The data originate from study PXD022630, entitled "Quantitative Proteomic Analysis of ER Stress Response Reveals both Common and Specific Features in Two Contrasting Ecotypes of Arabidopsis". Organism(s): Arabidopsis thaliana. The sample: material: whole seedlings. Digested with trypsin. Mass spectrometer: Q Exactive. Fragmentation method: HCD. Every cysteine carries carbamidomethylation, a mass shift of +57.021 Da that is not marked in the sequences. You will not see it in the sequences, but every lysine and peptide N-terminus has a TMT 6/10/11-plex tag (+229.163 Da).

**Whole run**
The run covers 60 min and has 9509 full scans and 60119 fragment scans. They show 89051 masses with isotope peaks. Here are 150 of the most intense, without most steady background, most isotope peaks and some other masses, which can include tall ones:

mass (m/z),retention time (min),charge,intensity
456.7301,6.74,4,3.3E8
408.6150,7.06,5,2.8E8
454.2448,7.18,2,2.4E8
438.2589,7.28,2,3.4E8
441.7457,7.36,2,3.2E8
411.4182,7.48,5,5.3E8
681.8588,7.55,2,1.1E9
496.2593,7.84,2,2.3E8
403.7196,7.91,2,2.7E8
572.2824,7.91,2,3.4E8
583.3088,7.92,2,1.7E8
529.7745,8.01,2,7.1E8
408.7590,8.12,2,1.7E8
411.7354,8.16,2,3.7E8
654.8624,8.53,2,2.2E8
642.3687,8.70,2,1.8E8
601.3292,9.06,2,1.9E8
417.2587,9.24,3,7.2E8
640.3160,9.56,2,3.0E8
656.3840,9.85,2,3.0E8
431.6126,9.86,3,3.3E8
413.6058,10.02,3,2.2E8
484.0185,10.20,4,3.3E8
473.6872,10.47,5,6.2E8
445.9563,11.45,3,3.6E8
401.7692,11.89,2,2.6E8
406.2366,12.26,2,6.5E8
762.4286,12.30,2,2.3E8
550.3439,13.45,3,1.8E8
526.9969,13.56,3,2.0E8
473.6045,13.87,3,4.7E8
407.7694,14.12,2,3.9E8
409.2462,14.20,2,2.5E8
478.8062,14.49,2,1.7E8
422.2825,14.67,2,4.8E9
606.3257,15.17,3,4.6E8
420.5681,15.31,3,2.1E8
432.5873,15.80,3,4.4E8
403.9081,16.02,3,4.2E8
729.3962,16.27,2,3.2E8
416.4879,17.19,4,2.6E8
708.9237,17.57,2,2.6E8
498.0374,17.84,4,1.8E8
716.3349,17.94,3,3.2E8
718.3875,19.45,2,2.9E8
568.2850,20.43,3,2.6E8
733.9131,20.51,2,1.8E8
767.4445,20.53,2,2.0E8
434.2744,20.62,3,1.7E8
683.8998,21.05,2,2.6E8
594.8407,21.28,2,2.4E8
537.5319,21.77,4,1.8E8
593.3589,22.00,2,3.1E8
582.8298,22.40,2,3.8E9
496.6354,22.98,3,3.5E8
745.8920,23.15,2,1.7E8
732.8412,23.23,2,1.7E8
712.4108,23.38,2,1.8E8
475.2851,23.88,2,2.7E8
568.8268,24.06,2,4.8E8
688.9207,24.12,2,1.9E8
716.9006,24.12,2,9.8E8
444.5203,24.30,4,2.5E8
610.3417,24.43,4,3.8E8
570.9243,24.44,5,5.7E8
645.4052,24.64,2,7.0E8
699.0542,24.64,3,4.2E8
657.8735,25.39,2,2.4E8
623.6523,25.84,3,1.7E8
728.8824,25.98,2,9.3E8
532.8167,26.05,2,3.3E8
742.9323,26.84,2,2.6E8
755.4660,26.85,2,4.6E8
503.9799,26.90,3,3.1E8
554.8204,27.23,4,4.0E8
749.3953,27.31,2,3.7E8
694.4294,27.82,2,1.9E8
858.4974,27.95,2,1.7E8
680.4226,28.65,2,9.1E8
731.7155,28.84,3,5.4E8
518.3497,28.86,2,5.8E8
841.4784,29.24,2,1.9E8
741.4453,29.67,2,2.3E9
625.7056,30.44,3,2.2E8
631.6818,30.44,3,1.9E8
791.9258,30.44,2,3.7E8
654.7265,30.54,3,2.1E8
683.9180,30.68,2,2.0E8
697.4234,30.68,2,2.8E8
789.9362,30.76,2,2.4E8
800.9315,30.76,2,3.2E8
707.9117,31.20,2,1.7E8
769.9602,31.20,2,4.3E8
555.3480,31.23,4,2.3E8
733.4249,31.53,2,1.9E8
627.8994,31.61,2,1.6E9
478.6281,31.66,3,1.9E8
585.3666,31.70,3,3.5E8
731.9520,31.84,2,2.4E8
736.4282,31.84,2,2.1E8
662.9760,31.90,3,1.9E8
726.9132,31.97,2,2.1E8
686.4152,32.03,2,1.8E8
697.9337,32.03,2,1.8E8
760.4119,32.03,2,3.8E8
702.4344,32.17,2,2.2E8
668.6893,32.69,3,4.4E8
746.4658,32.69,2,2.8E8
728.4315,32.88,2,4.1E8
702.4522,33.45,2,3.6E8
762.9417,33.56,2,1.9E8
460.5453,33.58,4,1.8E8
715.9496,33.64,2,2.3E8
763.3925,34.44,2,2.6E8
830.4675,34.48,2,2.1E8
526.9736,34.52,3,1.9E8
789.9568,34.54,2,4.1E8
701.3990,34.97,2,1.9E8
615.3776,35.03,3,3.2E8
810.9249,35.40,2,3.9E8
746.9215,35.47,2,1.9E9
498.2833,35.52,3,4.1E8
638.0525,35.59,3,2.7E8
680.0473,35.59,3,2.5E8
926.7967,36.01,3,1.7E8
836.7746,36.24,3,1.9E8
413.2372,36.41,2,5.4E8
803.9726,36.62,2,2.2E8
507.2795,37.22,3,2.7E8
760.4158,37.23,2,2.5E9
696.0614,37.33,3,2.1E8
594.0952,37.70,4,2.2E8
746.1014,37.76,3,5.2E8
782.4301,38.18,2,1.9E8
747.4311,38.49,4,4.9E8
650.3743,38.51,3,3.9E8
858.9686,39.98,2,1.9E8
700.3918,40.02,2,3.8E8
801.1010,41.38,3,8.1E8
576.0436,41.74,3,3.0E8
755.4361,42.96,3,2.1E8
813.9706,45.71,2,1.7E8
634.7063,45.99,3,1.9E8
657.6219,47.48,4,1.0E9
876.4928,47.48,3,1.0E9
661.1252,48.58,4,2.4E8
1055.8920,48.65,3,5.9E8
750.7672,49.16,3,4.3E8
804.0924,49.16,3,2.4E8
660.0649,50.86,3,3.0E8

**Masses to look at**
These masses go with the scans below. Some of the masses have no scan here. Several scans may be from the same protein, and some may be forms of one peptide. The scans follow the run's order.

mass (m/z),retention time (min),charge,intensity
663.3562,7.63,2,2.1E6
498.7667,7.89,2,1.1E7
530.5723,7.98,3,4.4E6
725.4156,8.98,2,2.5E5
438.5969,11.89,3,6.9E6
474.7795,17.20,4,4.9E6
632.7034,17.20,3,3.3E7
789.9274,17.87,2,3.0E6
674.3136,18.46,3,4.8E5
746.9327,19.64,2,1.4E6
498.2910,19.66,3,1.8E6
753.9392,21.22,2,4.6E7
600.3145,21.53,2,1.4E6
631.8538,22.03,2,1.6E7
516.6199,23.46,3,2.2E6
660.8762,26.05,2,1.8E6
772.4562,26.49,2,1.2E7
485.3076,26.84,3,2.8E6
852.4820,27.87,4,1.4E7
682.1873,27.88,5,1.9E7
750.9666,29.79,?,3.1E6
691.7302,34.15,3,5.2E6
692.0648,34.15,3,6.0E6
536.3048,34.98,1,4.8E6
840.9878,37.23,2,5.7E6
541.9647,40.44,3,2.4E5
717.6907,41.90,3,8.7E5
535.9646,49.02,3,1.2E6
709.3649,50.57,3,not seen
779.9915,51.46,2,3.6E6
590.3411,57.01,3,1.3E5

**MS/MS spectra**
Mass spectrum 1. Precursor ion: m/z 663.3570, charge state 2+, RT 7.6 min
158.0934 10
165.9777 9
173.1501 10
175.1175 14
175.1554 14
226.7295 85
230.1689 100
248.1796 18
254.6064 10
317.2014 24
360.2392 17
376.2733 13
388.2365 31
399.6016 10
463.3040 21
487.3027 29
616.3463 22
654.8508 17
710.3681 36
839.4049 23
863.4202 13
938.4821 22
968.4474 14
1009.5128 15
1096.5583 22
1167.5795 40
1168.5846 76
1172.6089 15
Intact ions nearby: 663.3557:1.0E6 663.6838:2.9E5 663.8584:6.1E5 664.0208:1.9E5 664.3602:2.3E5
Matched peaks:
- y1, 376.2733
- y2, 463.3040
- y4, 710.3681
- y5, 839.4049
- y6, 938.4821
- y7, 1009.5128
- b1, 317.2014
- b2, 388.2365
- b3, 487.3027
- b4, 616.3463
- b6, 863.4202
- a2, 360.2392
- prec-NH3++, 654.8508
- tag ion, 230.1689
Peptide: SAVESCSK (high)
Protein: Protein HIGH CHLOROPHYLL FLUORESCENCE PHENOTYPE 173, chloroplastic (HCF173, Q8W4D6)

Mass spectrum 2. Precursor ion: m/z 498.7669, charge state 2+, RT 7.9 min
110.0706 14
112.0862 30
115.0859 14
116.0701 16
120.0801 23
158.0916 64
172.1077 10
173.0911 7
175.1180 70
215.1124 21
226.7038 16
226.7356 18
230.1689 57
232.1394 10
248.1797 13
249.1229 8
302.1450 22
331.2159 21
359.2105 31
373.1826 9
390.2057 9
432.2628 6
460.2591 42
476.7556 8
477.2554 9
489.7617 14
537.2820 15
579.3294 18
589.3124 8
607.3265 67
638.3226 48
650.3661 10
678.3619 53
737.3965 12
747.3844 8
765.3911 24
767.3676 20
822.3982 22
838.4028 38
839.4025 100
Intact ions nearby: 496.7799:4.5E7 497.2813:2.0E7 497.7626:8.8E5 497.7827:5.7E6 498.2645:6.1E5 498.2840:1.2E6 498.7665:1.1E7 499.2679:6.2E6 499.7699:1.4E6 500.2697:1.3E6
Matched peaks:
- y1, 175.1180
- y2, 232.1394
- y4, 390.2057
- y6, 638.3226
- b1, 359.2105
- b2, 460.2591
- b3, 607.3265
- b4, 678.3619
- b5, 765.3911
- y1-NH3, 158.0916
- y2-NH3, 215.1124
- y3-NH3, 302.1450
- y4-NH3, 373.1826
- b3-H2O, 589.3124
- b5-H2O, 747.3844
- a1, 331.2159
- a2, 432.2628
- a3, 579.3294
- a4, 650.3661
- a5, 737.3965
- prec-H2O++, 489.7617
- internal-TF, 249.1229
- immonium R-NH3, 112.0862
- immonium F, 120.0801
- tag ion, 230.1689
Peptide: ETFASGR (high)
Protein: Aldehyde dehydrogenase family 3 member F1 (ALDH3F1, Q70E96)

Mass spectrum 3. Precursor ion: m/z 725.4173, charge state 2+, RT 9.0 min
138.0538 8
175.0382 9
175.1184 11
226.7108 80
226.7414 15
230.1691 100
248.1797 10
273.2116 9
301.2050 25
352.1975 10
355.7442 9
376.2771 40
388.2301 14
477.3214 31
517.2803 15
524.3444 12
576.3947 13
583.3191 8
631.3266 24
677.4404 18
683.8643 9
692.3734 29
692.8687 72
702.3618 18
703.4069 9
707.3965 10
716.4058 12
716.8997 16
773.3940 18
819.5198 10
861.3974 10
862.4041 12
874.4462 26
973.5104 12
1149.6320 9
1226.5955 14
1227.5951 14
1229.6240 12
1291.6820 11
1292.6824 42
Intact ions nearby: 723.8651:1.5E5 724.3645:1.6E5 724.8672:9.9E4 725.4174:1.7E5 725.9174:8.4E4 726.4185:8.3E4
Matched peaks:
- y1, 376.2771
- y2, 477.3214
- y3, 576.3947
- y4, 677.4404
- y6, 819.5198
- y9, 1149.6320
- b1, 301.2050
- b2, 388.2301
- b3, 517.2803
- b4, 631.3266
- b5, 702.3618
- b6, 773.3940
- b7, 874.4462
- b8, 973.5104
- a1, 273.2116
- prec-H2O++, 716.4058
- prec-NH3++, 716.8997
- tag ion, 230.1691
Peptide: ASENAATVTK (high)
Protein: Protein CHUP1, chloroplastic (CHUP1, Q9LI74)

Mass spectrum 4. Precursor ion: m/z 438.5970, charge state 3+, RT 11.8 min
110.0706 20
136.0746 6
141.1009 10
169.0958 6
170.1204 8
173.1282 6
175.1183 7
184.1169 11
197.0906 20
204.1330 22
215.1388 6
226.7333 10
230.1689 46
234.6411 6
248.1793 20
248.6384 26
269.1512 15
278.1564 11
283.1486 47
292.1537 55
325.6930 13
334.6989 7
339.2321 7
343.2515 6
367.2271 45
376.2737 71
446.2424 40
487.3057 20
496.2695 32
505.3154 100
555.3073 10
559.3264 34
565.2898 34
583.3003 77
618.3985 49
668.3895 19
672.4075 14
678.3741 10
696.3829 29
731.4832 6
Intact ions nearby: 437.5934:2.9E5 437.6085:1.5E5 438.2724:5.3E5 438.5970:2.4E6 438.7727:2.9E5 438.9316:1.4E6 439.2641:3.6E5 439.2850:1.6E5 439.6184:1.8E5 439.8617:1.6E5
Matched peaks:
- y1, 376.2737
- y2, 505.3154
- y3, 618.3985
- y4, 731.4832
- b1, 367.2271
- b1++, 184.1169
- b2, 496.2695
- b2++, 248.6384
- b3, 583.3003
- b3++, 292.1537
- b4, 696.3829
- y2-H2O, 487.3057
- b3-H2O, 565.2898
- b3-H2O++, 283.1486
- b4-H2O, 678.3741
- a1, 339.2321
- a3, 555.3073
- a4, 668.3895
- immonium H, 110.0706
- tag ion, 230.1689
Peptide: HESLLEK (high)
Protein: Dehydrin ERD14 (ERD14, P42763)

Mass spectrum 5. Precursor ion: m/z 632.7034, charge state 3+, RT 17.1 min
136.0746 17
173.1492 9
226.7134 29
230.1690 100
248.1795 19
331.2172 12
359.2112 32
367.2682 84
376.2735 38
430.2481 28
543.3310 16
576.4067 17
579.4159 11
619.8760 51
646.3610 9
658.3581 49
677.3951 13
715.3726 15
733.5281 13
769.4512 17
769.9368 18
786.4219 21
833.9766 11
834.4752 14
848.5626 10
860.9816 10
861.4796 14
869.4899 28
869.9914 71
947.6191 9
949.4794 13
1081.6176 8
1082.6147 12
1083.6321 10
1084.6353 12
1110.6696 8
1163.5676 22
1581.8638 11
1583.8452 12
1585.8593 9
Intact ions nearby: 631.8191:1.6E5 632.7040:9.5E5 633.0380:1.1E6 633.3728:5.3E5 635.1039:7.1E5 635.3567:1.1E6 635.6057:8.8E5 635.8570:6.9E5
Matched peaks:
- y1, 376.2735
- y2, 733.5281
- y2++, 367.2682
- y3, 848.5626
- y4, 947.6191
- y5, 1110.6696
- y7++, 619.8760
- y8++, 677.3951
- y10++, 769.4512
- b1, 359.2112
- b2, 430.2481
- b3, 543.3310
- b4, 658.3581
- b5, 715.3726
- b6, 786.4219
- b7, 949.4794
- b9, 1163.5676
- a1, 331.2172
- immonium Y, 136.0746
- tag ion, 230.1690
Peptide: EAIDGAYVDKK (high)
Protein: Small ribosomal subunit protein uS17z (RPS11A, P16181)

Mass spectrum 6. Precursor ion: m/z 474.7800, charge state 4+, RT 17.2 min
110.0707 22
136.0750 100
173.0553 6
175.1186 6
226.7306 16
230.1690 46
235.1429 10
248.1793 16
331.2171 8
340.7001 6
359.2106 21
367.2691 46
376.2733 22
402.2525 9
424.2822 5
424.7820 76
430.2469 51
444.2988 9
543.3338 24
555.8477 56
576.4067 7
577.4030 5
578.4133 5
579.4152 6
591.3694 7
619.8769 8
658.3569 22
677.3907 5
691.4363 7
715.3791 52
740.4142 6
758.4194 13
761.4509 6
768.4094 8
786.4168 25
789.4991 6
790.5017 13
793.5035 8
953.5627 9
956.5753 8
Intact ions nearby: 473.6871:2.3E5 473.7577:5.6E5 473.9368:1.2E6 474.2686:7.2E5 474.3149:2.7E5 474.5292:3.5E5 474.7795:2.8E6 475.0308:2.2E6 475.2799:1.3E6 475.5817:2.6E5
Same neutral mass as scan 5, at another charge and at about the same time. Recurring here: scan 5's b3, b4, b5, b6, y1, y2++, y7++ and y8++.
Matched peaks:
- y1, 376.2733
- y2++, 367.2691
- y3++, 424.7820
- y5++, 555.8477
- y6++, 591.3694
- y7++, 619.8769
- y8++, 677.3907
- b1, 359.2106
- b2, 430.2469
- b3, 543.3338
- b4, 658.3569
- b5, 715.3791
- b6, 786.4168
- b6-H2O, 768.4094
- a1, 331.2171
- a2, 402.2525
- a6, 758.4194
- internal-DG, 173.0553
- immonium Y, 136.0750
- tag ion, 230.1690
Peptide: EAIDGAYVDKK (high)
Protein: Small ribosomal subunit protein uS17z (RPS11A, P16181)

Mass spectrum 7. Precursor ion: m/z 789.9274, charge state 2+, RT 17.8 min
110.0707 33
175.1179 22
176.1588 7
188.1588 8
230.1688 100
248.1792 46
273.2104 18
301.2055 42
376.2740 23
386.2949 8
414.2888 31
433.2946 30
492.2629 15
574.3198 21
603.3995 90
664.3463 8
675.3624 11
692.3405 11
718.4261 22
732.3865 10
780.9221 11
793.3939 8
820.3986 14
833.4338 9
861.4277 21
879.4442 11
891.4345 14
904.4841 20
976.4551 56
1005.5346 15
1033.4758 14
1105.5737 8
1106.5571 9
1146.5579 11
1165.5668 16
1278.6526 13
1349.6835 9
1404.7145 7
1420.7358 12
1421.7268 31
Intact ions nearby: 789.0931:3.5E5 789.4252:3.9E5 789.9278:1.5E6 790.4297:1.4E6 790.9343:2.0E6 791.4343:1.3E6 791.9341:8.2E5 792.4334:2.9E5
Matched peaks:
- y1, 376.2740
- y2, 433.2946
- y4, 603.3995
- y5, 718.4261
- y7, 904.4841
- y8, 1005.5346
- y9, 1165.5668
- y10, 1278.6526
- b1, 301.2055
- b2, 414.2888
- b3, 574.3198
- b4, 675.3624
- b5, 732.3865
- b6, 861.4277
- b7, 976.4551
- b8, 1033.4758
- b9, 1146.5579
- a1, 273.2104
- a2, 386.2949
- a6, 833.4338
- prec-H2O++, 780.9221
- tag ion, 230.1688
Peptide: ALCTGEN[Deamidated]GIGK (high)
Protein: Peptidyl-prolyl cis-trans isomerase CYP19-3 (CYP19-3, Q38867)

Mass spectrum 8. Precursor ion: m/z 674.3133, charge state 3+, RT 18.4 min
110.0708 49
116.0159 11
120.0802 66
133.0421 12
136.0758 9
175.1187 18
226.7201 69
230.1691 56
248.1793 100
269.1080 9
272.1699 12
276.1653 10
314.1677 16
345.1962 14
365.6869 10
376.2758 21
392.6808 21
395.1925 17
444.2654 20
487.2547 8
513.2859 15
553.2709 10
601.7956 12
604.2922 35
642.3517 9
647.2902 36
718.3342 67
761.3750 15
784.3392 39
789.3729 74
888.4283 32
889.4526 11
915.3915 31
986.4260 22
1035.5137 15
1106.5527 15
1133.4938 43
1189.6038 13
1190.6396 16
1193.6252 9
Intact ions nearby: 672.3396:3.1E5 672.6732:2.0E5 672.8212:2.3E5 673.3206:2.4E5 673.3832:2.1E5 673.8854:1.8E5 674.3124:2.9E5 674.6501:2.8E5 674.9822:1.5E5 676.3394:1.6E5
Matched peaks:
- y1, 175.1187
- y2, 272.1699
- y4, 487.2547
- y5, 647.2902
- y6, 784.3392
- y6++, 392.6808
- y7, 915.3915
- y8, 986.4260
- y9, 1133.4938
- b1, 345.1962
- b2, 444.2654
- b3, 604.2922
- b4, 718.3342
- b5, 789.3729
- b6, 888.4283
- b7, 1035.5137
- b8, 1106.5527
- a5, 761.3750
- internal-MH, 269.1080
- immonium H, 110.0708
- immonium F, 120.0802
- immonium C(cam), 133.0421
- tag ion, 230.1691
Peptide: DVCNAVFAMHCQSPR (high)
Protein: non-specific serine/threonine protein kinase (C24_LOCUS9561, A0A5S9X3M0)

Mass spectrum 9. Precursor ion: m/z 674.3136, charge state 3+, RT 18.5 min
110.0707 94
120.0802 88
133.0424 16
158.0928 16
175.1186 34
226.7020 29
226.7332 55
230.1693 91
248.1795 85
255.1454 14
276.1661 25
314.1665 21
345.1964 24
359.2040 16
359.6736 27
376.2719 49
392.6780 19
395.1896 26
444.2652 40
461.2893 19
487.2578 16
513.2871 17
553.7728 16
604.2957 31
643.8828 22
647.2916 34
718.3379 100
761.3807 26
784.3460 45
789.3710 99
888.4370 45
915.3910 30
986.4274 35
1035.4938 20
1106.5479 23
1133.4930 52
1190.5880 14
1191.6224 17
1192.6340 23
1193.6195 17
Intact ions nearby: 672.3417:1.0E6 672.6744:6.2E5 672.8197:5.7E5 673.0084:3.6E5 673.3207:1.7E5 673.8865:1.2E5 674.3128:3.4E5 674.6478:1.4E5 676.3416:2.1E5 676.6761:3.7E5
The same precursor as scan 8 and at about the same time. The peaks in common include that scan's y1, y4, y5, y6, y6++, y7, y8 and y9.
Matched peaks:
- y1, 175.1186
- y3, 359.2040
- y4, 487.2578
- y5, 647.2916
- y6, 784.3460
- y6++, 392.6780
- y7, 915.3910
- y8, 986.4274
- y9, 1133.4930
- b1, 345.1964
- b2, 444.2652
- b3, 604.2957
- b4, 718.3379
- b5, 789.3710
- b6, 888.4370
- b8, 1106.5479
- y1-NH3, 158.0928
- y2-NH3, 255.1454
- a5, 761.3807
- immonium H, 110.0707
- immonium F, 120.0802
- immonium C(cam), 133.0424
- tag ion, 230.1693
Peptide: DVCNAVFAMHCQSPR (high)
Protein: non-specific serine/threonine protein kinase (C24_LOCUS9561, A0A5S9X3M0)

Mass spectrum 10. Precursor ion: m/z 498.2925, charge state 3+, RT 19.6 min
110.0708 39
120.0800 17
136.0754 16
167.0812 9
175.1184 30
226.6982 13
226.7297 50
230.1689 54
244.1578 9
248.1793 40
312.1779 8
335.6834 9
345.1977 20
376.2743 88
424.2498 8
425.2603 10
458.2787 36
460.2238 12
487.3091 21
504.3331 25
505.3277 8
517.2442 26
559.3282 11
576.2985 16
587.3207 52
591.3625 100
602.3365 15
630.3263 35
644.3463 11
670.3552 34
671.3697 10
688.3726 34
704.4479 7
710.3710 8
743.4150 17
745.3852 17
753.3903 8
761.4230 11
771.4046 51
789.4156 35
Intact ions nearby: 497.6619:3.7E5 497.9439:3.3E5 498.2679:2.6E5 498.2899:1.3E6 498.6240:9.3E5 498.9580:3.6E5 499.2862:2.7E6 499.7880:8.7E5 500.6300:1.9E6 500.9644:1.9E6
Matched peaks:
- y1, 376.2743
- y2, 504.3331
- y3, 591.3625
- y4, 704.4479
- b1, 345.1977
- b2, 458.2787
- b3, 587.3207
- b4, 688.3726
- b5, 789.4156
- y2-NH3, 487.3091
- y2-NH3++, 244.1578
- b4-H2O, 670.3552
- b5-H2O, 771.4046
- a3, 559.3282
- a5, 761.4230
- tag ion, 230.1689
- y2 M+1, 505.3277
- b4-H2O M+1, 671.3697
Peptide: DLETTISQK (fairly high)
Protein: non-specific serine/threonine protein kinase (C24_LOCUS9561, A0A5S9X3M0)

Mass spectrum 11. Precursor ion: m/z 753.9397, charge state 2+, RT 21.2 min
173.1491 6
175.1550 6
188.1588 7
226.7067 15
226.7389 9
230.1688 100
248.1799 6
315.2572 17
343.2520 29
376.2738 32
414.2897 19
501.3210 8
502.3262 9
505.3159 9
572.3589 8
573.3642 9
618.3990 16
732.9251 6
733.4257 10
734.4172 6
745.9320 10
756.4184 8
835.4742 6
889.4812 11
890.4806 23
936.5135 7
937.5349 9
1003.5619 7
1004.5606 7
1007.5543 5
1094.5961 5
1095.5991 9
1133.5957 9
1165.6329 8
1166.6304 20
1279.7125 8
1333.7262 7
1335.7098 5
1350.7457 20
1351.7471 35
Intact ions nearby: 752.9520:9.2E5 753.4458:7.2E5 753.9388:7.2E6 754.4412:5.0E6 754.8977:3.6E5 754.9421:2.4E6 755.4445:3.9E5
Matched peaks:
- y1, 376.2738
- y2, 505.3159
- y3, 618.3990
- y4, 733.4257
- b1, 343.2520
- b2, 414.2897
- b3, 501.3210
- b4, 572.3589
- b7, 889.4812
- a1, 315.2572
- tag ion, 230.1688
- y4 M+1, 734.4172
Peptide: LASATTDLEK (high)
Protein: ATP synthase subunit delta', mitochondrial (At5g47030, Q96252)

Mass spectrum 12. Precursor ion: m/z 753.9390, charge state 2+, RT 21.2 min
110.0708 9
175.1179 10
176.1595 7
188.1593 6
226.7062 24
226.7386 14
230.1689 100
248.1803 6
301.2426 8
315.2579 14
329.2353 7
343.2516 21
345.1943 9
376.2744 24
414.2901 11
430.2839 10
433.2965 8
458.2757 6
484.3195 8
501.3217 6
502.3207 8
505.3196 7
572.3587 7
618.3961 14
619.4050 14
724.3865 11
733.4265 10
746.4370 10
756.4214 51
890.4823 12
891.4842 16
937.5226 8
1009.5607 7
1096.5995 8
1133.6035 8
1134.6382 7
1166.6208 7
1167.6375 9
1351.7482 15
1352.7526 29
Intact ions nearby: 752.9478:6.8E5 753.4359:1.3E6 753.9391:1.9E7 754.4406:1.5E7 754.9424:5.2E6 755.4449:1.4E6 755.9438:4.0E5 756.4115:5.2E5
The same precursor as scan 11 and at about the same time. The peaks in common include scan 11's b1, b2, b3, b4, y1, y2, y3 and y4.
Matched peaks:
- y1, 376.2744
- y2, 505.3196
- y3, 618.3961
- y4, 733.4265
- b1, 343.2516
- b2, 414.2901
- b3, 501.3217
- b4, 572.3587
- a1, 315.2579
- tag ion, 230.1689
Peptide: LASATTDLEK (high)
Protein: ATP synthase subunit delta', mitochondrial (At5g47030, Q96252)

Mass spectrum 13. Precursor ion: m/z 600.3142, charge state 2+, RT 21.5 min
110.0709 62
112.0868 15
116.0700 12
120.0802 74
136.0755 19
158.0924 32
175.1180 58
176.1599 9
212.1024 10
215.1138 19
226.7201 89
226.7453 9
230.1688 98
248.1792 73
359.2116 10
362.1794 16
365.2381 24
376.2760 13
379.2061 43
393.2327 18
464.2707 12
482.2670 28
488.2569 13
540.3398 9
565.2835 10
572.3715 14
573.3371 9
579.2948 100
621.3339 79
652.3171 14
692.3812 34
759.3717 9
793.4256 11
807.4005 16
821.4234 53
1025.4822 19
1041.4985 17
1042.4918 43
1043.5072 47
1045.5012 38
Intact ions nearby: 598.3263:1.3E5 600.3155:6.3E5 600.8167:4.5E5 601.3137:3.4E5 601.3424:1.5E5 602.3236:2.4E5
Matched peaks:
- y1, 175.1180
- y3, 379.2061
- y5, 621.3339
- y7, 807.4005
- b1, 393.2327
- b2, 464.2707
- b3, 579.2948
- b4, 692.3812
- b5, 821.4234
- y1-NH3, 158.0924
- y2-NH3, 215.1138
- y3-NH3, 362.1794
- a1, 365.2381
- a5, 793.4256
- immonium R-NH3, 112.0868
- immonium F, 120.0802
- immonium Y, 136.0755
- tag ion, 230.1688
Peptide: YADIEFGR (high)
Protein: Alpha,alpha-trehalose-phosphate synthase [UDP-forming] 1 (TPS1, Q9SYM4)

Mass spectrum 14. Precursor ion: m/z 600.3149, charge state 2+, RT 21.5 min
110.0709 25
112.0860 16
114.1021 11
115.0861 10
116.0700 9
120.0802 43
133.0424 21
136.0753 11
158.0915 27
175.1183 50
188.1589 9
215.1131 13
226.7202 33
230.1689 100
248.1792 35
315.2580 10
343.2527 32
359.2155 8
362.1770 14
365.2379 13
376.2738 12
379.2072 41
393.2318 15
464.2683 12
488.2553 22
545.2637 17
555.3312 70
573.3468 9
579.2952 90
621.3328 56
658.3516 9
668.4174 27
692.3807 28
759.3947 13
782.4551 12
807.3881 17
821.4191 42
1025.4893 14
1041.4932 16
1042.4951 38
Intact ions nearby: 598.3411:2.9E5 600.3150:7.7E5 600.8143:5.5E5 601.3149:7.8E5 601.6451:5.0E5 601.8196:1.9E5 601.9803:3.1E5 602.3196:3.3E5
Same precursor as scan 13 and at about the same time. Recurring here: scan 13's b1, b2, b3, b4, b5, y1, y3 and y5.
Matched peaks:
- y1, 175.1183
- y3, 379.2072
- y5, 621.3328
- b1, 393.2318
- b2, 464.2683
- b3, 579.2952
- b4, 692.3807
- b5, 821.4191
- y1-NH3, 158.0915
- y2-NH3, 215.1131
- y3-NH3, 362.1770
- a1, 365.2379
- immonium R-NH3, 112.0860
- immonium F, 120.0802
- immonium Y, 136.0753
- tag ion, 230.1689
Peptide: YADIEFGR (high)
Protein: Alpha,alpha-trehalose-phosphate synthase [UDP-forming] 1 (TPS1, Q9SYM4)

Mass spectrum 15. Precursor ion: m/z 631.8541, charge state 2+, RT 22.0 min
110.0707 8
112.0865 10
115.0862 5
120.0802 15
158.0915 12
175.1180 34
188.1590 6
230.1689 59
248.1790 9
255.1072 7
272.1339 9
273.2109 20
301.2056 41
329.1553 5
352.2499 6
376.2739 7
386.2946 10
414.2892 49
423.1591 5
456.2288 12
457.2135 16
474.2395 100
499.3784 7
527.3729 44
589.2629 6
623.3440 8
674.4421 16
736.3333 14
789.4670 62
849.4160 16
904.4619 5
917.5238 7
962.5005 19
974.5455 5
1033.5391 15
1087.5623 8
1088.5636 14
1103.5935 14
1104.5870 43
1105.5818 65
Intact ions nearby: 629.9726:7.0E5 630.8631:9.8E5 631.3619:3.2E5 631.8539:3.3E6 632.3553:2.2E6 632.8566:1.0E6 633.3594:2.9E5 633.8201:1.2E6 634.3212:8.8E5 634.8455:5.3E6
Matched peaks:
- y1, 175.1180
- y4, 474.2395
- y5, 589.2629
- y6, 736.3333
- y7, 849.4160
- y8, 962.5005
- b1, 301.2056
- b2, 414.2892
- b3, 527.3729
- b4, 674.4421
- b5, 789.4670
- b6, 917.5238
- b7, 974.5455
- y1-NH3, 158.0915
- y2-NH3, 272.1339
- y3-NH3, 329.1553
- y4-H2O, 456.2288
- y4-NH3, 457.2135
- a1, 273.2109
- a2, 386.2946
- a3, 499.3784
- prec-NH3++, 623.3440
- immonium R-NH3, 112.0865
- immonium F, 120.0802
- tag ion, 230.1689
Peptide: ALIFDQGNR (high)
Protein: Protein HIGH CHLOROPHYLL FLUORESCENCE PHENOTYPE 173, chloroplastic (HCF173, Q8W4D6)

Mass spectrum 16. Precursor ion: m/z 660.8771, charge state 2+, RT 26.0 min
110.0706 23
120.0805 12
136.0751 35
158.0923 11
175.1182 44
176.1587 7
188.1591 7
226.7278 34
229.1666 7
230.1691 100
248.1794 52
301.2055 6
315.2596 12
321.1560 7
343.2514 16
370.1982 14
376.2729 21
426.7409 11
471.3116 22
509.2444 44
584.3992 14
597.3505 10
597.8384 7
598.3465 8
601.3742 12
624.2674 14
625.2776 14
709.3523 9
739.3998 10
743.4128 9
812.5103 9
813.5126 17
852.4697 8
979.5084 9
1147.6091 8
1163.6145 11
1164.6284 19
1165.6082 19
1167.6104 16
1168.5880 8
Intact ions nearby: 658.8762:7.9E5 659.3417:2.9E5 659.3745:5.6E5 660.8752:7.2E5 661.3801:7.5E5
Matched peaks:
- y1, 175.1182
- y4, 509.2444
- y5, 624.2674
- b1, 343.2514
- b2, 471.3116
- b3, 584.3992
- b5, 812.5103
- y1-NH3, 158.0923
- y2-NH3, 321.1560
- a1, 315.2596
- immonium Y, 136.0751
- tag ion, 230.1691
Peptide: LQILN[Deamidated]GNYR (high)
Protein: non-specific serine/threonine protein kinase (C24_LOCUS9561, A0A5S9X3M0)

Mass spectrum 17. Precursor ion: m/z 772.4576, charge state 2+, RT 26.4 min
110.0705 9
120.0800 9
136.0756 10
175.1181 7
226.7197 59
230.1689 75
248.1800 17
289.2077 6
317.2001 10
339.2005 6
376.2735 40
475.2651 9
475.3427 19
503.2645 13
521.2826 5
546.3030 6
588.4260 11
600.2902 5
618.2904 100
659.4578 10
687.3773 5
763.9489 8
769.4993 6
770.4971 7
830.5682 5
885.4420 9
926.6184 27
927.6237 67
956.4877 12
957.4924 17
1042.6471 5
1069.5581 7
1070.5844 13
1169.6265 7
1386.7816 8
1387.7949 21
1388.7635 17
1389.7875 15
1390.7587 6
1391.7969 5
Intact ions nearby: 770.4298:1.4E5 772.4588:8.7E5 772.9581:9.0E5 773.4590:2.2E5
Matched peaks:
- y1, 376.2735
- y2, 475.3427
- y3, 588.4260
- y4, 659.4578
- y7, 926.6184
- b1, 317.2001
- b3, 503.2645
- b4, 618.2904
- b7, 885.4420
- b8, 956.4877
- b9, 1069.5581
- a1, 289.2077
- a3, 475.2651
- prec-NH3++, 763.9489
- internal-PGLA, 339.2005
- tag ion, 230.1689
Peptide: SGEDPGLALVK (high)
Protein: transaldolase (At1g12230, F4IC59)

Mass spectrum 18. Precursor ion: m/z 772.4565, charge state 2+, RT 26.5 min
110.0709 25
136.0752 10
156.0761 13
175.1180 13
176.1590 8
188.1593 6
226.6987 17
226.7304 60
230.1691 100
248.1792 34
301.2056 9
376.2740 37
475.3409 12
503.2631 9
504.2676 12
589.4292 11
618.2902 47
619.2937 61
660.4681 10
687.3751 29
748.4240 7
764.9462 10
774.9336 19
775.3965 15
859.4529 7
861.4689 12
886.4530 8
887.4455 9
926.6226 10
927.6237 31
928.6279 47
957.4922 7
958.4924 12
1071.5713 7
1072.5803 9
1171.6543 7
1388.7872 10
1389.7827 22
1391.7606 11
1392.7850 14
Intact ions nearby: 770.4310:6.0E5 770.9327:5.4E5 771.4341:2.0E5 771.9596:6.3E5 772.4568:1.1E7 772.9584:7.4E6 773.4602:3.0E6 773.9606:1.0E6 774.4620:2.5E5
Same precursor as scan 17 and at about the same time. The peaks in common include that scan's b3, b4, y1, y2 and y7.
Matched peaks:
- y1, 376.2740
- y2, 475.3409
- y7, 926.6226
- b3, 503.2631
- b4, 618.2902
- tag ion, 230.1691
Peptide: SGEDPGLALVK (fairly high)
Protein: transaldolase (At1g12230, F4IC59)

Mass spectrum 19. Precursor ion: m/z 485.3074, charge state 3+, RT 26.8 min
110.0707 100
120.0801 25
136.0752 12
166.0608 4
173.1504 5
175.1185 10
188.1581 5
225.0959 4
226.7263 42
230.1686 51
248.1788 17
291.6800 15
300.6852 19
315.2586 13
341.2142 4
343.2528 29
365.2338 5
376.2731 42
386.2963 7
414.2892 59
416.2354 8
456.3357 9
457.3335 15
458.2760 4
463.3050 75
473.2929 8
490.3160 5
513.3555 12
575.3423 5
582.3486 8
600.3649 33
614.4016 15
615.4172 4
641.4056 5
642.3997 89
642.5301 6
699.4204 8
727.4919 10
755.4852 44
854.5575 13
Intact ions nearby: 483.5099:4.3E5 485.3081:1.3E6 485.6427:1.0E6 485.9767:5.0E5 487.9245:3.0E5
Matched peaks:
- y1, 376.2731
- y2, 463.3050
- y3, 600.3649
- y3++, 300.6852
- b1, 343.2528
- b2, 456.3357
- b3, 513.3555
- b4, 642.3997
- b5, 755.4852
- b6, 854.5575
- y3-H2O, 582.3486
- y3-H2O++, 291.6800
- y4-H2O++, 341.2142
- a1, 315.2586
- a4, 614.4016
- a5, 727.4919
- internal-HS, 225.0959
- immonium H, 110.0707
- tag ion, 230.1686
Peptide: ILGEIVHSK (high)
Protein: Alpha,alpha-trehalose-phosphate synthase [UDP-forming] 1 (TPS1, Q9SYM4)

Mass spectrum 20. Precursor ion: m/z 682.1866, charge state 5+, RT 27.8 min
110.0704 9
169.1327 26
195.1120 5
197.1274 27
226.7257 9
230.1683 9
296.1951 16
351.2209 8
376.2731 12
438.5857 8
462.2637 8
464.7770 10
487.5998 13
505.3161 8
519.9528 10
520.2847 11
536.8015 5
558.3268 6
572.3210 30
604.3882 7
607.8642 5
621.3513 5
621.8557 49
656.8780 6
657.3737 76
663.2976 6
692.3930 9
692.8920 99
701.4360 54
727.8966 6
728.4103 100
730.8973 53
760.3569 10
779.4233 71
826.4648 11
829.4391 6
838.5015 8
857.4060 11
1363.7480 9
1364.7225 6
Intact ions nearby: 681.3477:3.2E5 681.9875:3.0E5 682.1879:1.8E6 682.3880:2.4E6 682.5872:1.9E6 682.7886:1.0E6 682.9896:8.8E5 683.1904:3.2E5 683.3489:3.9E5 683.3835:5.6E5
Matched peaks:
- y1, 376.2731
- y2, 505.3161
- y3, 604.3882
- y4, 701.4360
- y4++, 351.2209
- y5, 838.5015
- y11++, 730.8973
- y11+++, 487.5998
- y12++, 779.4233
- y12+++, 519.9528
- b4++, 464.7770
- b6++, 536.8015
- b7++, 572.3210
- b8++, 621.8557
- b9++, 657.3737
- b10++, 692.8920
- b11++, 728.4103
- b13++, 826.4648
- internal-PV-CO, 169.1327
- internal-PP, 195.1120
- internal-PV, 197.1274
- internal-PVV, 296.1951
- internal-PVEEAH, 663.2976
- immonium H, 110.0704
- tag ion, 230.1683
- y12+++ M+1, 520.2847
Peptide: KPEDGSAVAAAPVVVPPPVEEAHPVEK (high)
Protein: Dehydrin ERD14 (ERD14, P42763)

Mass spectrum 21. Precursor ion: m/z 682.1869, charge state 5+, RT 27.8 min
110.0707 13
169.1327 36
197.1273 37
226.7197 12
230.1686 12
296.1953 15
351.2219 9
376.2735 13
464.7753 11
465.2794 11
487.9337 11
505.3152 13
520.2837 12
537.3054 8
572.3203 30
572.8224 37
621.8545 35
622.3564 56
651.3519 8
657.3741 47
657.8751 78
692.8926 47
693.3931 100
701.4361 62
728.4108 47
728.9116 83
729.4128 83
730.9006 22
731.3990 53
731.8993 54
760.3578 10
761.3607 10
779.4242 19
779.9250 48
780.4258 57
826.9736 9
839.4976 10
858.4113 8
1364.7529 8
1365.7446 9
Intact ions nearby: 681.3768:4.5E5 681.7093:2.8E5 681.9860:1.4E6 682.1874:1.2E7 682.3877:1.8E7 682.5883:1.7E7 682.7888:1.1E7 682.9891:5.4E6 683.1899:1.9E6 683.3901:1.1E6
The same precursor as scan 20 and at about the same time. Shared peaks include that scan's b10++, b11++, y1, y2, y4, y4++, y11++ and y12++.
Matched peaks:
- y1, 376.2735
- y2, 505.3152
- y4, 701.4361
- y4++, 351.2219
- y11++, 730.9006
- y12++, 779.4242
- b4++, 464.7753
- b7++, 572.3203
- b8++, 621.8545
- b9++, 657.3741
- b10++, 692.8926
- b11++, 728.4108
- internal-PVV, 296.1953
- immonium H, 110.0707
- tag ion, 230.1686
- b4++ M+1, 465.2794
- b7++ M+1, 572.8224
Peptide: KPEDGSAVAAAPVVVPPPVEEAHPVEK (fairly high)
Protein: Dehydrin ERD14 (ERD14, P42763)

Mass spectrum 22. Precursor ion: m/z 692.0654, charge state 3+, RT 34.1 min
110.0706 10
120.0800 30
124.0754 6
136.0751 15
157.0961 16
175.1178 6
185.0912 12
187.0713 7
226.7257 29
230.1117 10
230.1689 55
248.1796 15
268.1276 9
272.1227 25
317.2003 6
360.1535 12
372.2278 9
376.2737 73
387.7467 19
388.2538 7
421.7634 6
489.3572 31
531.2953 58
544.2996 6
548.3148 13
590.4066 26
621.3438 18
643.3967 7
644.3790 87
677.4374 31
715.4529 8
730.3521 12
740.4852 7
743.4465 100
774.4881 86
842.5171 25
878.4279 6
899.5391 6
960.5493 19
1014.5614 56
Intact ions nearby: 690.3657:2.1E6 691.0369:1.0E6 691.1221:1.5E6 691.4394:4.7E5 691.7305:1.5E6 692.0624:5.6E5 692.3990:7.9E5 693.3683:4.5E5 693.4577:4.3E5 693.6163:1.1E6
Matched peaks:
- y1, 376.2737
- y2, 489.3572
- y3, 590.4066
- y4, 677.4374
- y5, 774.4881
- y5++, 387.7467
- y7, 960.5493
- b1, 317.2003
- b3, 531.2953
- b4, 644.3790
- b5, 743.4465
- b6, 842.5171
- b7, 899.5391
- b8, 1014.5614
- a5, 715.4529
- internal-VG, 157.0961
- internal-PS, 185.0912
- internal-GE, 187.0713
- internal-VGD, 272.1227
- tag ion, 230.1689
- y5++ M+1, 388.2538
Peptide: SVDIVVGDVGEPSTLK picked at isotope +1 (high)
Protein: Protein HIGH CHLOROPHYLL FLUORESCENCE PHENOTYPE 173, chloroplastic (HCF173, Q8W4D6)

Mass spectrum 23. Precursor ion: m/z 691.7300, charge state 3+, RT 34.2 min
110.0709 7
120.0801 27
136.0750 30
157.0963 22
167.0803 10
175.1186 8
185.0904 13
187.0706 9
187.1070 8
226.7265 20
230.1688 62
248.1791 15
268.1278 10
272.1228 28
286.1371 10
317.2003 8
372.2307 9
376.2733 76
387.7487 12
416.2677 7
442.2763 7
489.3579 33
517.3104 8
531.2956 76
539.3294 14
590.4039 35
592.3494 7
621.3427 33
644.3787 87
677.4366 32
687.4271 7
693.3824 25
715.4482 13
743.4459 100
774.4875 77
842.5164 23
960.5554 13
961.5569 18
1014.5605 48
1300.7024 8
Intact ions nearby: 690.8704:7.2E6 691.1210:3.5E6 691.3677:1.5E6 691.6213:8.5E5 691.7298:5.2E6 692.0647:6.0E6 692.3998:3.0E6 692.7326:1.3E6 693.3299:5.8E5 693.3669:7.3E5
Matched peaks:
- y1, 376.2733
- y2, 489.3579
- y3, 590.4039
- y4, 677.4366
- y5, 774.4875
- y5++, 387.7487
- y7, 960.5554
- b1, 317.2003
- b2, 416.2677
- b3, 531.2956
- b4, 644.3787
- b5, 743.4459
- b6, 842.5164
- b8, 1014.5605
- a5, 715.4482
- internal-VG, 157.0963
- internal-PS-H2O, 167.0803
- internal-PS, 185.0904
- internal-GE, 187.0706
- internal-VGE-H2O, 268.1278
- internal-VGD, 272.1228
- internal-VGE, 286.1371
- tag ion, 230.1688
Peptide: SVDIVVGDVGEPSTLK (high)
Protein: Protein HIGH CHLOROPHYLL FLUORESCENCE PHENOTYPE 173, chloroplastic (HCF173, Q8W4D6)

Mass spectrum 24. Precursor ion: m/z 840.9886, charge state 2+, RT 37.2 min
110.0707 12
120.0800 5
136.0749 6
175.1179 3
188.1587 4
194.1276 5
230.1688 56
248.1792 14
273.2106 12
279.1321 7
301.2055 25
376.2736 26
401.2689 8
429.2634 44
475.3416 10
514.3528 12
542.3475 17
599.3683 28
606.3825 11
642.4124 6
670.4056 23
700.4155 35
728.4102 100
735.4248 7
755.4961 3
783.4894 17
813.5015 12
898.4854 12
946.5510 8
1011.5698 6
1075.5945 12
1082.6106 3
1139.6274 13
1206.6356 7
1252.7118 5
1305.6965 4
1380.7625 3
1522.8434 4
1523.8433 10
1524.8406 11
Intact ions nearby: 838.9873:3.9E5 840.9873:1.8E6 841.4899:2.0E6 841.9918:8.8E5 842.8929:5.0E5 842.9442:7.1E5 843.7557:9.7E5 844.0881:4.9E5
Matched peaks:
- y1, 376.2736
- y2, 475.3416
- y3, 606.3825
- y4, 735.4248
- y5, 898.4854
- y6, 1011.5698
- y7, 1082.6106
- y8, 1139.6274
- y9, 1252.7118
- y10, 1380.7625
- b1, 301.2055
- b2, 429.2634
- b3, 542.3475
- b4, 599.3683
- b5, 670.4056
- b6, 783.4894
- b7, 946.5510
- b8, 1075.5945
- b9, 1206.6356
- b10, 1305.6965
- a1, 273.2106
- a2, 401.2689
- a3, 514.3528
- a5, 642.4124
- a6, 755.4961
- immonium Y, 136.0749
- tag ion, 230.1688
Peptide: AQIGAIYEMVK (high)
Protein: Aldehyde dehydrogenase family 3 member F1 (ALDH3F1, Q70E96)

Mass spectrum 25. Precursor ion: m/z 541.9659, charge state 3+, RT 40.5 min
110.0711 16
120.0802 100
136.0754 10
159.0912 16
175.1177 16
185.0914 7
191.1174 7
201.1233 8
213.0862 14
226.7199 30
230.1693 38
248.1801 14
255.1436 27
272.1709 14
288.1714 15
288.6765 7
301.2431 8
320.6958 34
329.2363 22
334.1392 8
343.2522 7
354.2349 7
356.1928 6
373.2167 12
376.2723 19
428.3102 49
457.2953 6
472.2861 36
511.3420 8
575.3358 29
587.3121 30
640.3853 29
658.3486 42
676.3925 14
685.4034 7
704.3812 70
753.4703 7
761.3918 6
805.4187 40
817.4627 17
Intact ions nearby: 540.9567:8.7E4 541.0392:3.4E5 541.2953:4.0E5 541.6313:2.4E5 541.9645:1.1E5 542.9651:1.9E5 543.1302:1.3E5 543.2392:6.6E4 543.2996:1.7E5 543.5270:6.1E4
Matched peaks:
- y1, 175.1177
- y2, 272.1709
- y3, 373.2167
- y4, 472.2861
- y5, 587.3121
- y6, 658.3486
- y7, 805.4187
- b1, 329.2363
- b2, 428.3102
- b3, 575.3358
- b4, 704.3812
- b5, 817.4627
- y2-NH3, 255.1436
- y3-NH3, 356.1928
- b3-CH4SO, 511.3420
- b4-CH4SO, 640.3853
- b5-CH4SO, 753.4703
- a1, 301.2431
- a4, 676.3925
- internal-VT, 201.1233
- internal-FAD, 334.1392
- immonium F, 120.0802
- tag ion, 230.1693
Peptide: VVM[Oxidation]ELFADVTPR picked at isotope +2 (high)
Protein: Peptidyl-prolyl cis-trans isomerase CYP19-3 (CYP19-3, Q38867)

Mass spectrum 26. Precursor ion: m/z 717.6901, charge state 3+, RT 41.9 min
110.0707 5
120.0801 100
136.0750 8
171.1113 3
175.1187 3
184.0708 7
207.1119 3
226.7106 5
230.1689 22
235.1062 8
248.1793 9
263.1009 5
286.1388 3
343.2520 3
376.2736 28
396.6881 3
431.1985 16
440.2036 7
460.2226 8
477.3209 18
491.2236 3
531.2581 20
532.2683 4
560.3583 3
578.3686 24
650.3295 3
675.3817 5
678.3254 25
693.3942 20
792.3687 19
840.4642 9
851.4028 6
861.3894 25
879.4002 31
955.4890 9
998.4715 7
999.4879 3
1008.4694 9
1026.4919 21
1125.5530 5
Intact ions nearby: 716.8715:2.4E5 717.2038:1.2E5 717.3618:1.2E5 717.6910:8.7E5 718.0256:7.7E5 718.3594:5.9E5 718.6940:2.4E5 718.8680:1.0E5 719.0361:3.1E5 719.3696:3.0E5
Matched peaks:
- y1, 376.2736
- y2, 477.3209
- y3, 578.3686
- y4, 693.3942
- y5, 840.4642
- y6, 955.4890
- b2, 460.2226
- b3, 531.2581
- b4, 678.3254
- b5, 792.3687
- b6, 879.4002
- y3-H2O, 560.3583
- y4-H2O, 675.3817
- b6-H2O, 861.3894
- a4, 650.3295
- a6, 851.4028
- internal-VA, 171.1113
- internal-SF-CO, 207.1119
- internal-SF, 235.1062
- internal-DF, 263.1009
- internal-VAD, 286.1388
- immonium F, 120.0801
- tag ion, 230.1689
- b3 M+1, 532.2683
Peptide: DDAFNSFVADFDTTK (high)
Protein: non-specific serine/threonine protein kinase (C24_LOCUS9561, A0A5S9X3M0)

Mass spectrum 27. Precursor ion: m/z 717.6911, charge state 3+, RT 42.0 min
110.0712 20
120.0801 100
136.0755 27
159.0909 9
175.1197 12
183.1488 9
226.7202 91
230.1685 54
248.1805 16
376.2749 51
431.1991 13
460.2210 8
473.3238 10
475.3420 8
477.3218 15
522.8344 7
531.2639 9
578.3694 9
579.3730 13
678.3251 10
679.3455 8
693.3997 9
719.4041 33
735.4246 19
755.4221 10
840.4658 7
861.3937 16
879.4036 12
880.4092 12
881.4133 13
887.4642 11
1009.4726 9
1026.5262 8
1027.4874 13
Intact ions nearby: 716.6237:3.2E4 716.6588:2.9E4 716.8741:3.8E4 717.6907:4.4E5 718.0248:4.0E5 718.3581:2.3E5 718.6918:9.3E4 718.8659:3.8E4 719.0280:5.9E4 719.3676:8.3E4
The same precursor as scan 26 and at about the same time. Shared peaks include scan 26's b3, b4, b6, y1, y2, y3, y4 and y5.
Matched peaks:
- y1, 376.2749
- y2, 477.3218
- y3, 578.3694
- y4, 693.3997
- y5, 840.4658
- y7, 1026.5262
- b2, 460.2210
- b3, 531.2639
- b4, 678.3251
- b6, 879.4036
- b6-H2O, 861.3937
- immonium F, 120.0801
- tag ion, 230.1685
- b6 M+1, 880.4092
- b6 M+2, 881.4133
Peptide: DDAFNSFVADFDTTK (high)
Protein: non-specific serine/threonine protein kinase (C24_LOCUS9561, A0A5S9X3M0)

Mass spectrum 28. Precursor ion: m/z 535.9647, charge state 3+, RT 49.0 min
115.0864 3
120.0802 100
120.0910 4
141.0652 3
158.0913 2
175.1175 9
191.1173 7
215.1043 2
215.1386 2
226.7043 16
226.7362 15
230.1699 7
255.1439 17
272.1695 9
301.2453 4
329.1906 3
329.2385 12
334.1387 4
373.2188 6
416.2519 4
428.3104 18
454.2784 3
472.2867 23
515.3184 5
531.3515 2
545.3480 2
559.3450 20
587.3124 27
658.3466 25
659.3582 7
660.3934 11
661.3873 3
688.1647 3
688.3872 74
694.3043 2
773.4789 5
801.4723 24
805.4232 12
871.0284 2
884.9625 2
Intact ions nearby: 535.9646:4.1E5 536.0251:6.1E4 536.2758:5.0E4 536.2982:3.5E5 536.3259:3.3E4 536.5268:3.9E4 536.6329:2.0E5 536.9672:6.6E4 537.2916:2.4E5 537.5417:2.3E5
Matched peaks:
- y1, 175.1175
- y2, 272.1695
- y3, 373.2188
- y4, 472.2867
- y5, 587.3124
- y6, 658.3466
- y7, 805.4232
- b1, 329.2385
- b2, 428.3104
- b3, 559.3450
- b4, 688.3872
- b5, 801.4723
- y1-NH3, 158.0913
- y2-NH3, 255.1439
- y4-H2O, 454.2784
- a1, 301.2453
- a3, 531.3515
- a4, 660.3934
- a5, 773.4789
- internal-DV, 215.1043
- internal-FAD, 334.1387
- immonium F, 120.0802
- tag ion, 230.1699
- y6 M+1, 659.3582
- a4 M+1, 661.3873
Peptide: VVMELFADVTPR (high)
Protein: Peptidyl-prolyl cis-trans isomerase CYP19-3 (CYP19-3, Q38867)

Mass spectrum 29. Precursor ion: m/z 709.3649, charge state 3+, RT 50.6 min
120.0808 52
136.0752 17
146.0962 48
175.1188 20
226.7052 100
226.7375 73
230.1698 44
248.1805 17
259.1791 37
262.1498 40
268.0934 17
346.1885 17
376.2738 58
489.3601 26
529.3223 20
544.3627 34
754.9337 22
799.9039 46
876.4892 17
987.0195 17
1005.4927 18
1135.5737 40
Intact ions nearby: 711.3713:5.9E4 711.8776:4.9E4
Matched peaks: -
Peptide: no confident match

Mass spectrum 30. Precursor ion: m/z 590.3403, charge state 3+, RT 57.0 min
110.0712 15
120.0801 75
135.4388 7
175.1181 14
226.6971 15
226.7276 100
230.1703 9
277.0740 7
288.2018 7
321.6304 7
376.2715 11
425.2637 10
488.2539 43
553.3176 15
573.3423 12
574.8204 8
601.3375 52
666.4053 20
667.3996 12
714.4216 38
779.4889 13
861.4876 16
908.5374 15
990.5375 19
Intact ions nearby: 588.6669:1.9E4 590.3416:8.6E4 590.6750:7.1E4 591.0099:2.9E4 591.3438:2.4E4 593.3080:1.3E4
Matched peaks:
- y1, 175.1181
- y2, 288.2018
- y3, 425.2637
- y4, 553.3176
- y5, 666.4053
- y6, 779.4889
- y7, 908.5374
- b2, 488.2539
- b3, 601.3375
- b4, 714.4216
- b5, 861.4876
- b6, 990.5375
- a3, 573.3423
- immonium H, 110.0712
- immonium F, 120.0801
- tag ion, 230.1703
- y5 M+1, 667.3996
Peptide: EEIIFELLQHLR (high)
Protein: Magnesium transporter CorA-like family protein (AN1_LOCUS3026, A0A654EDY3)

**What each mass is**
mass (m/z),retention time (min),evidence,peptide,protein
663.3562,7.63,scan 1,SAVESCSK,HCF173
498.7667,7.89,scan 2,ETFASGR,ALDH3F1
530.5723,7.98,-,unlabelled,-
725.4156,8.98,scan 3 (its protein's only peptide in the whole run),ASENAATVTK,CHUP1 (rests on one peptide)
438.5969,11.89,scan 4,HESLLEK,ERD14
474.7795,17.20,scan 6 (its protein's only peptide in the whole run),EAIDGAYVDKK,RPS11A (rests on one peptide)
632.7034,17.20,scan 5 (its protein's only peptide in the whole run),EAIDGAYVDKK,RPS11A (rests on one peptide)
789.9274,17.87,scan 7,ALCTGEN[Deamidated]GIGK,CYP19-3
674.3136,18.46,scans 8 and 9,DVCNAVFAMHCQSPR,non-specific serine/threonine protein kinase (A0A5S9X3M0)
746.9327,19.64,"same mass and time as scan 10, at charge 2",DLETTISQK,non-specific serine/threonine protein kinase (A0A5S9X3M0)
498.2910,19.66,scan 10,DLETTISQK,non-specific serine/threonine protein kinase (A0A5S9X3M0)
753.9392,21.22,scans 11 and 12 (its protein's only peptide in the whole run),LASATTDLEK,At5g47030 (rests on one peptide)
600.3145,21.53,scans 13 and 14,YADIEFGR,TPS1
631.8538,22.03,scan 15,ALIFDQGNR,HCF173
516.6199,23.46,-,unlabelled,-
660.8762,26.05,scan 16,LQILN[Deamidated]GNYR,non-specific serine/threonine protein kinase (A0A5S9X3M0)
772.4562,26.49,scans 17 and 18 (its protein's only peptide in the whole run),SGEDPGLALVK,transaldolase (F4IC59) (rests on one peptide)
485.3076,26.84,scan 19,ILGEIVHSK,TPS1
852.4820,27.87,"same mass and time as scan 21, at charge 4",KPEDGSAVAAAPVVVPPPVEEAHPVEK,ERD14
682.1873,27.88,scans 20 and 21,KPEDGSAVAAAPVVVPPPVEEAHPVEK,ERD14
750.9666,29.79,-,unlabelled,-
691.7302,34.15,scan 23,SVDIVVGDVGEPSTLK,HCF173
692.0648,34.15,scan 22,SVDIVVGDVGEPSTLK picked at isotope +1,HCF173
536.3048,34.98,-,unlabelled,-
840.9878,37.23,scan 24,AQIGAIYEMVK,ALDH3F1
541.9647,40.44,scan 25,VVM[Oxidation]ELFADVTPR picked at isotope +2,CYP19-3
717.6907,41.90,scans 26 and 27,DDAFNSFVADFDTTK,non-specific serine/threonine protein kinase (A0A5S9X3M0)
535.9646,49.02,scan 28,VVMELFADVTPR,CYP19-3
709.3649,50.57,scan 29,unlabelled,-
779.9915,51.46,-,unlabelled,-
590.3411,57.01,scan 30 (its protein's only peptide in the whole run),EEIIFELLQHLR,Magnesium transporter CorA-like family protein (A0A654EDY3) (rests on one peptide)

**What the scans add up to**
- Scans 1, 15, 22 and 23: 3 peptides of Protein HIGH CHLOROPHYLL FLUORESCENCE PHENOTYPE 173, chloroplastic (HCF173, Q8W4D6). These scans cover residues 207-230 and 522-530 of its 598 residues.
- Scans 2 and 24: 2 peptides of Aldehyde dehydrogenase family 3 member F1 (ALDH3F1, Q70E96). These scans cover residues 17-23 and 32-42 of its 484 residues.
- Scans 4, 20 and 21: 2 peptides of Dehydrin ERD14 (ERD14, P42763). These scans cover residues 67-73 and 131-157 of its 185 residues.
- Scans 7, 25 and 28: 2 peptides of Peptidyl-prolyl cis-trans isomerase CYP19-3 (CYP19-3, Q38867). These scans cover residues 20-31 and 38-48 of its 176 residues.
- Scans 8, 9, 10, 16, 26 and 27: 4 peptides of non-specific serine/threonine protein kinase (C24_LOCUS9561, A0A5S9X3M0). These scans cover residues 151-165, 263-271, 428-436 and 452-466 of its 683 residues.
- Scans 13, 14 and 19: 2 peptides of Alpha,alpha-trehalose-phosphate synthase [UDP-forming] 1 (TPS1, Q9SYM4). These scans cover residues 722-729 and 774-782 of its 942 residues.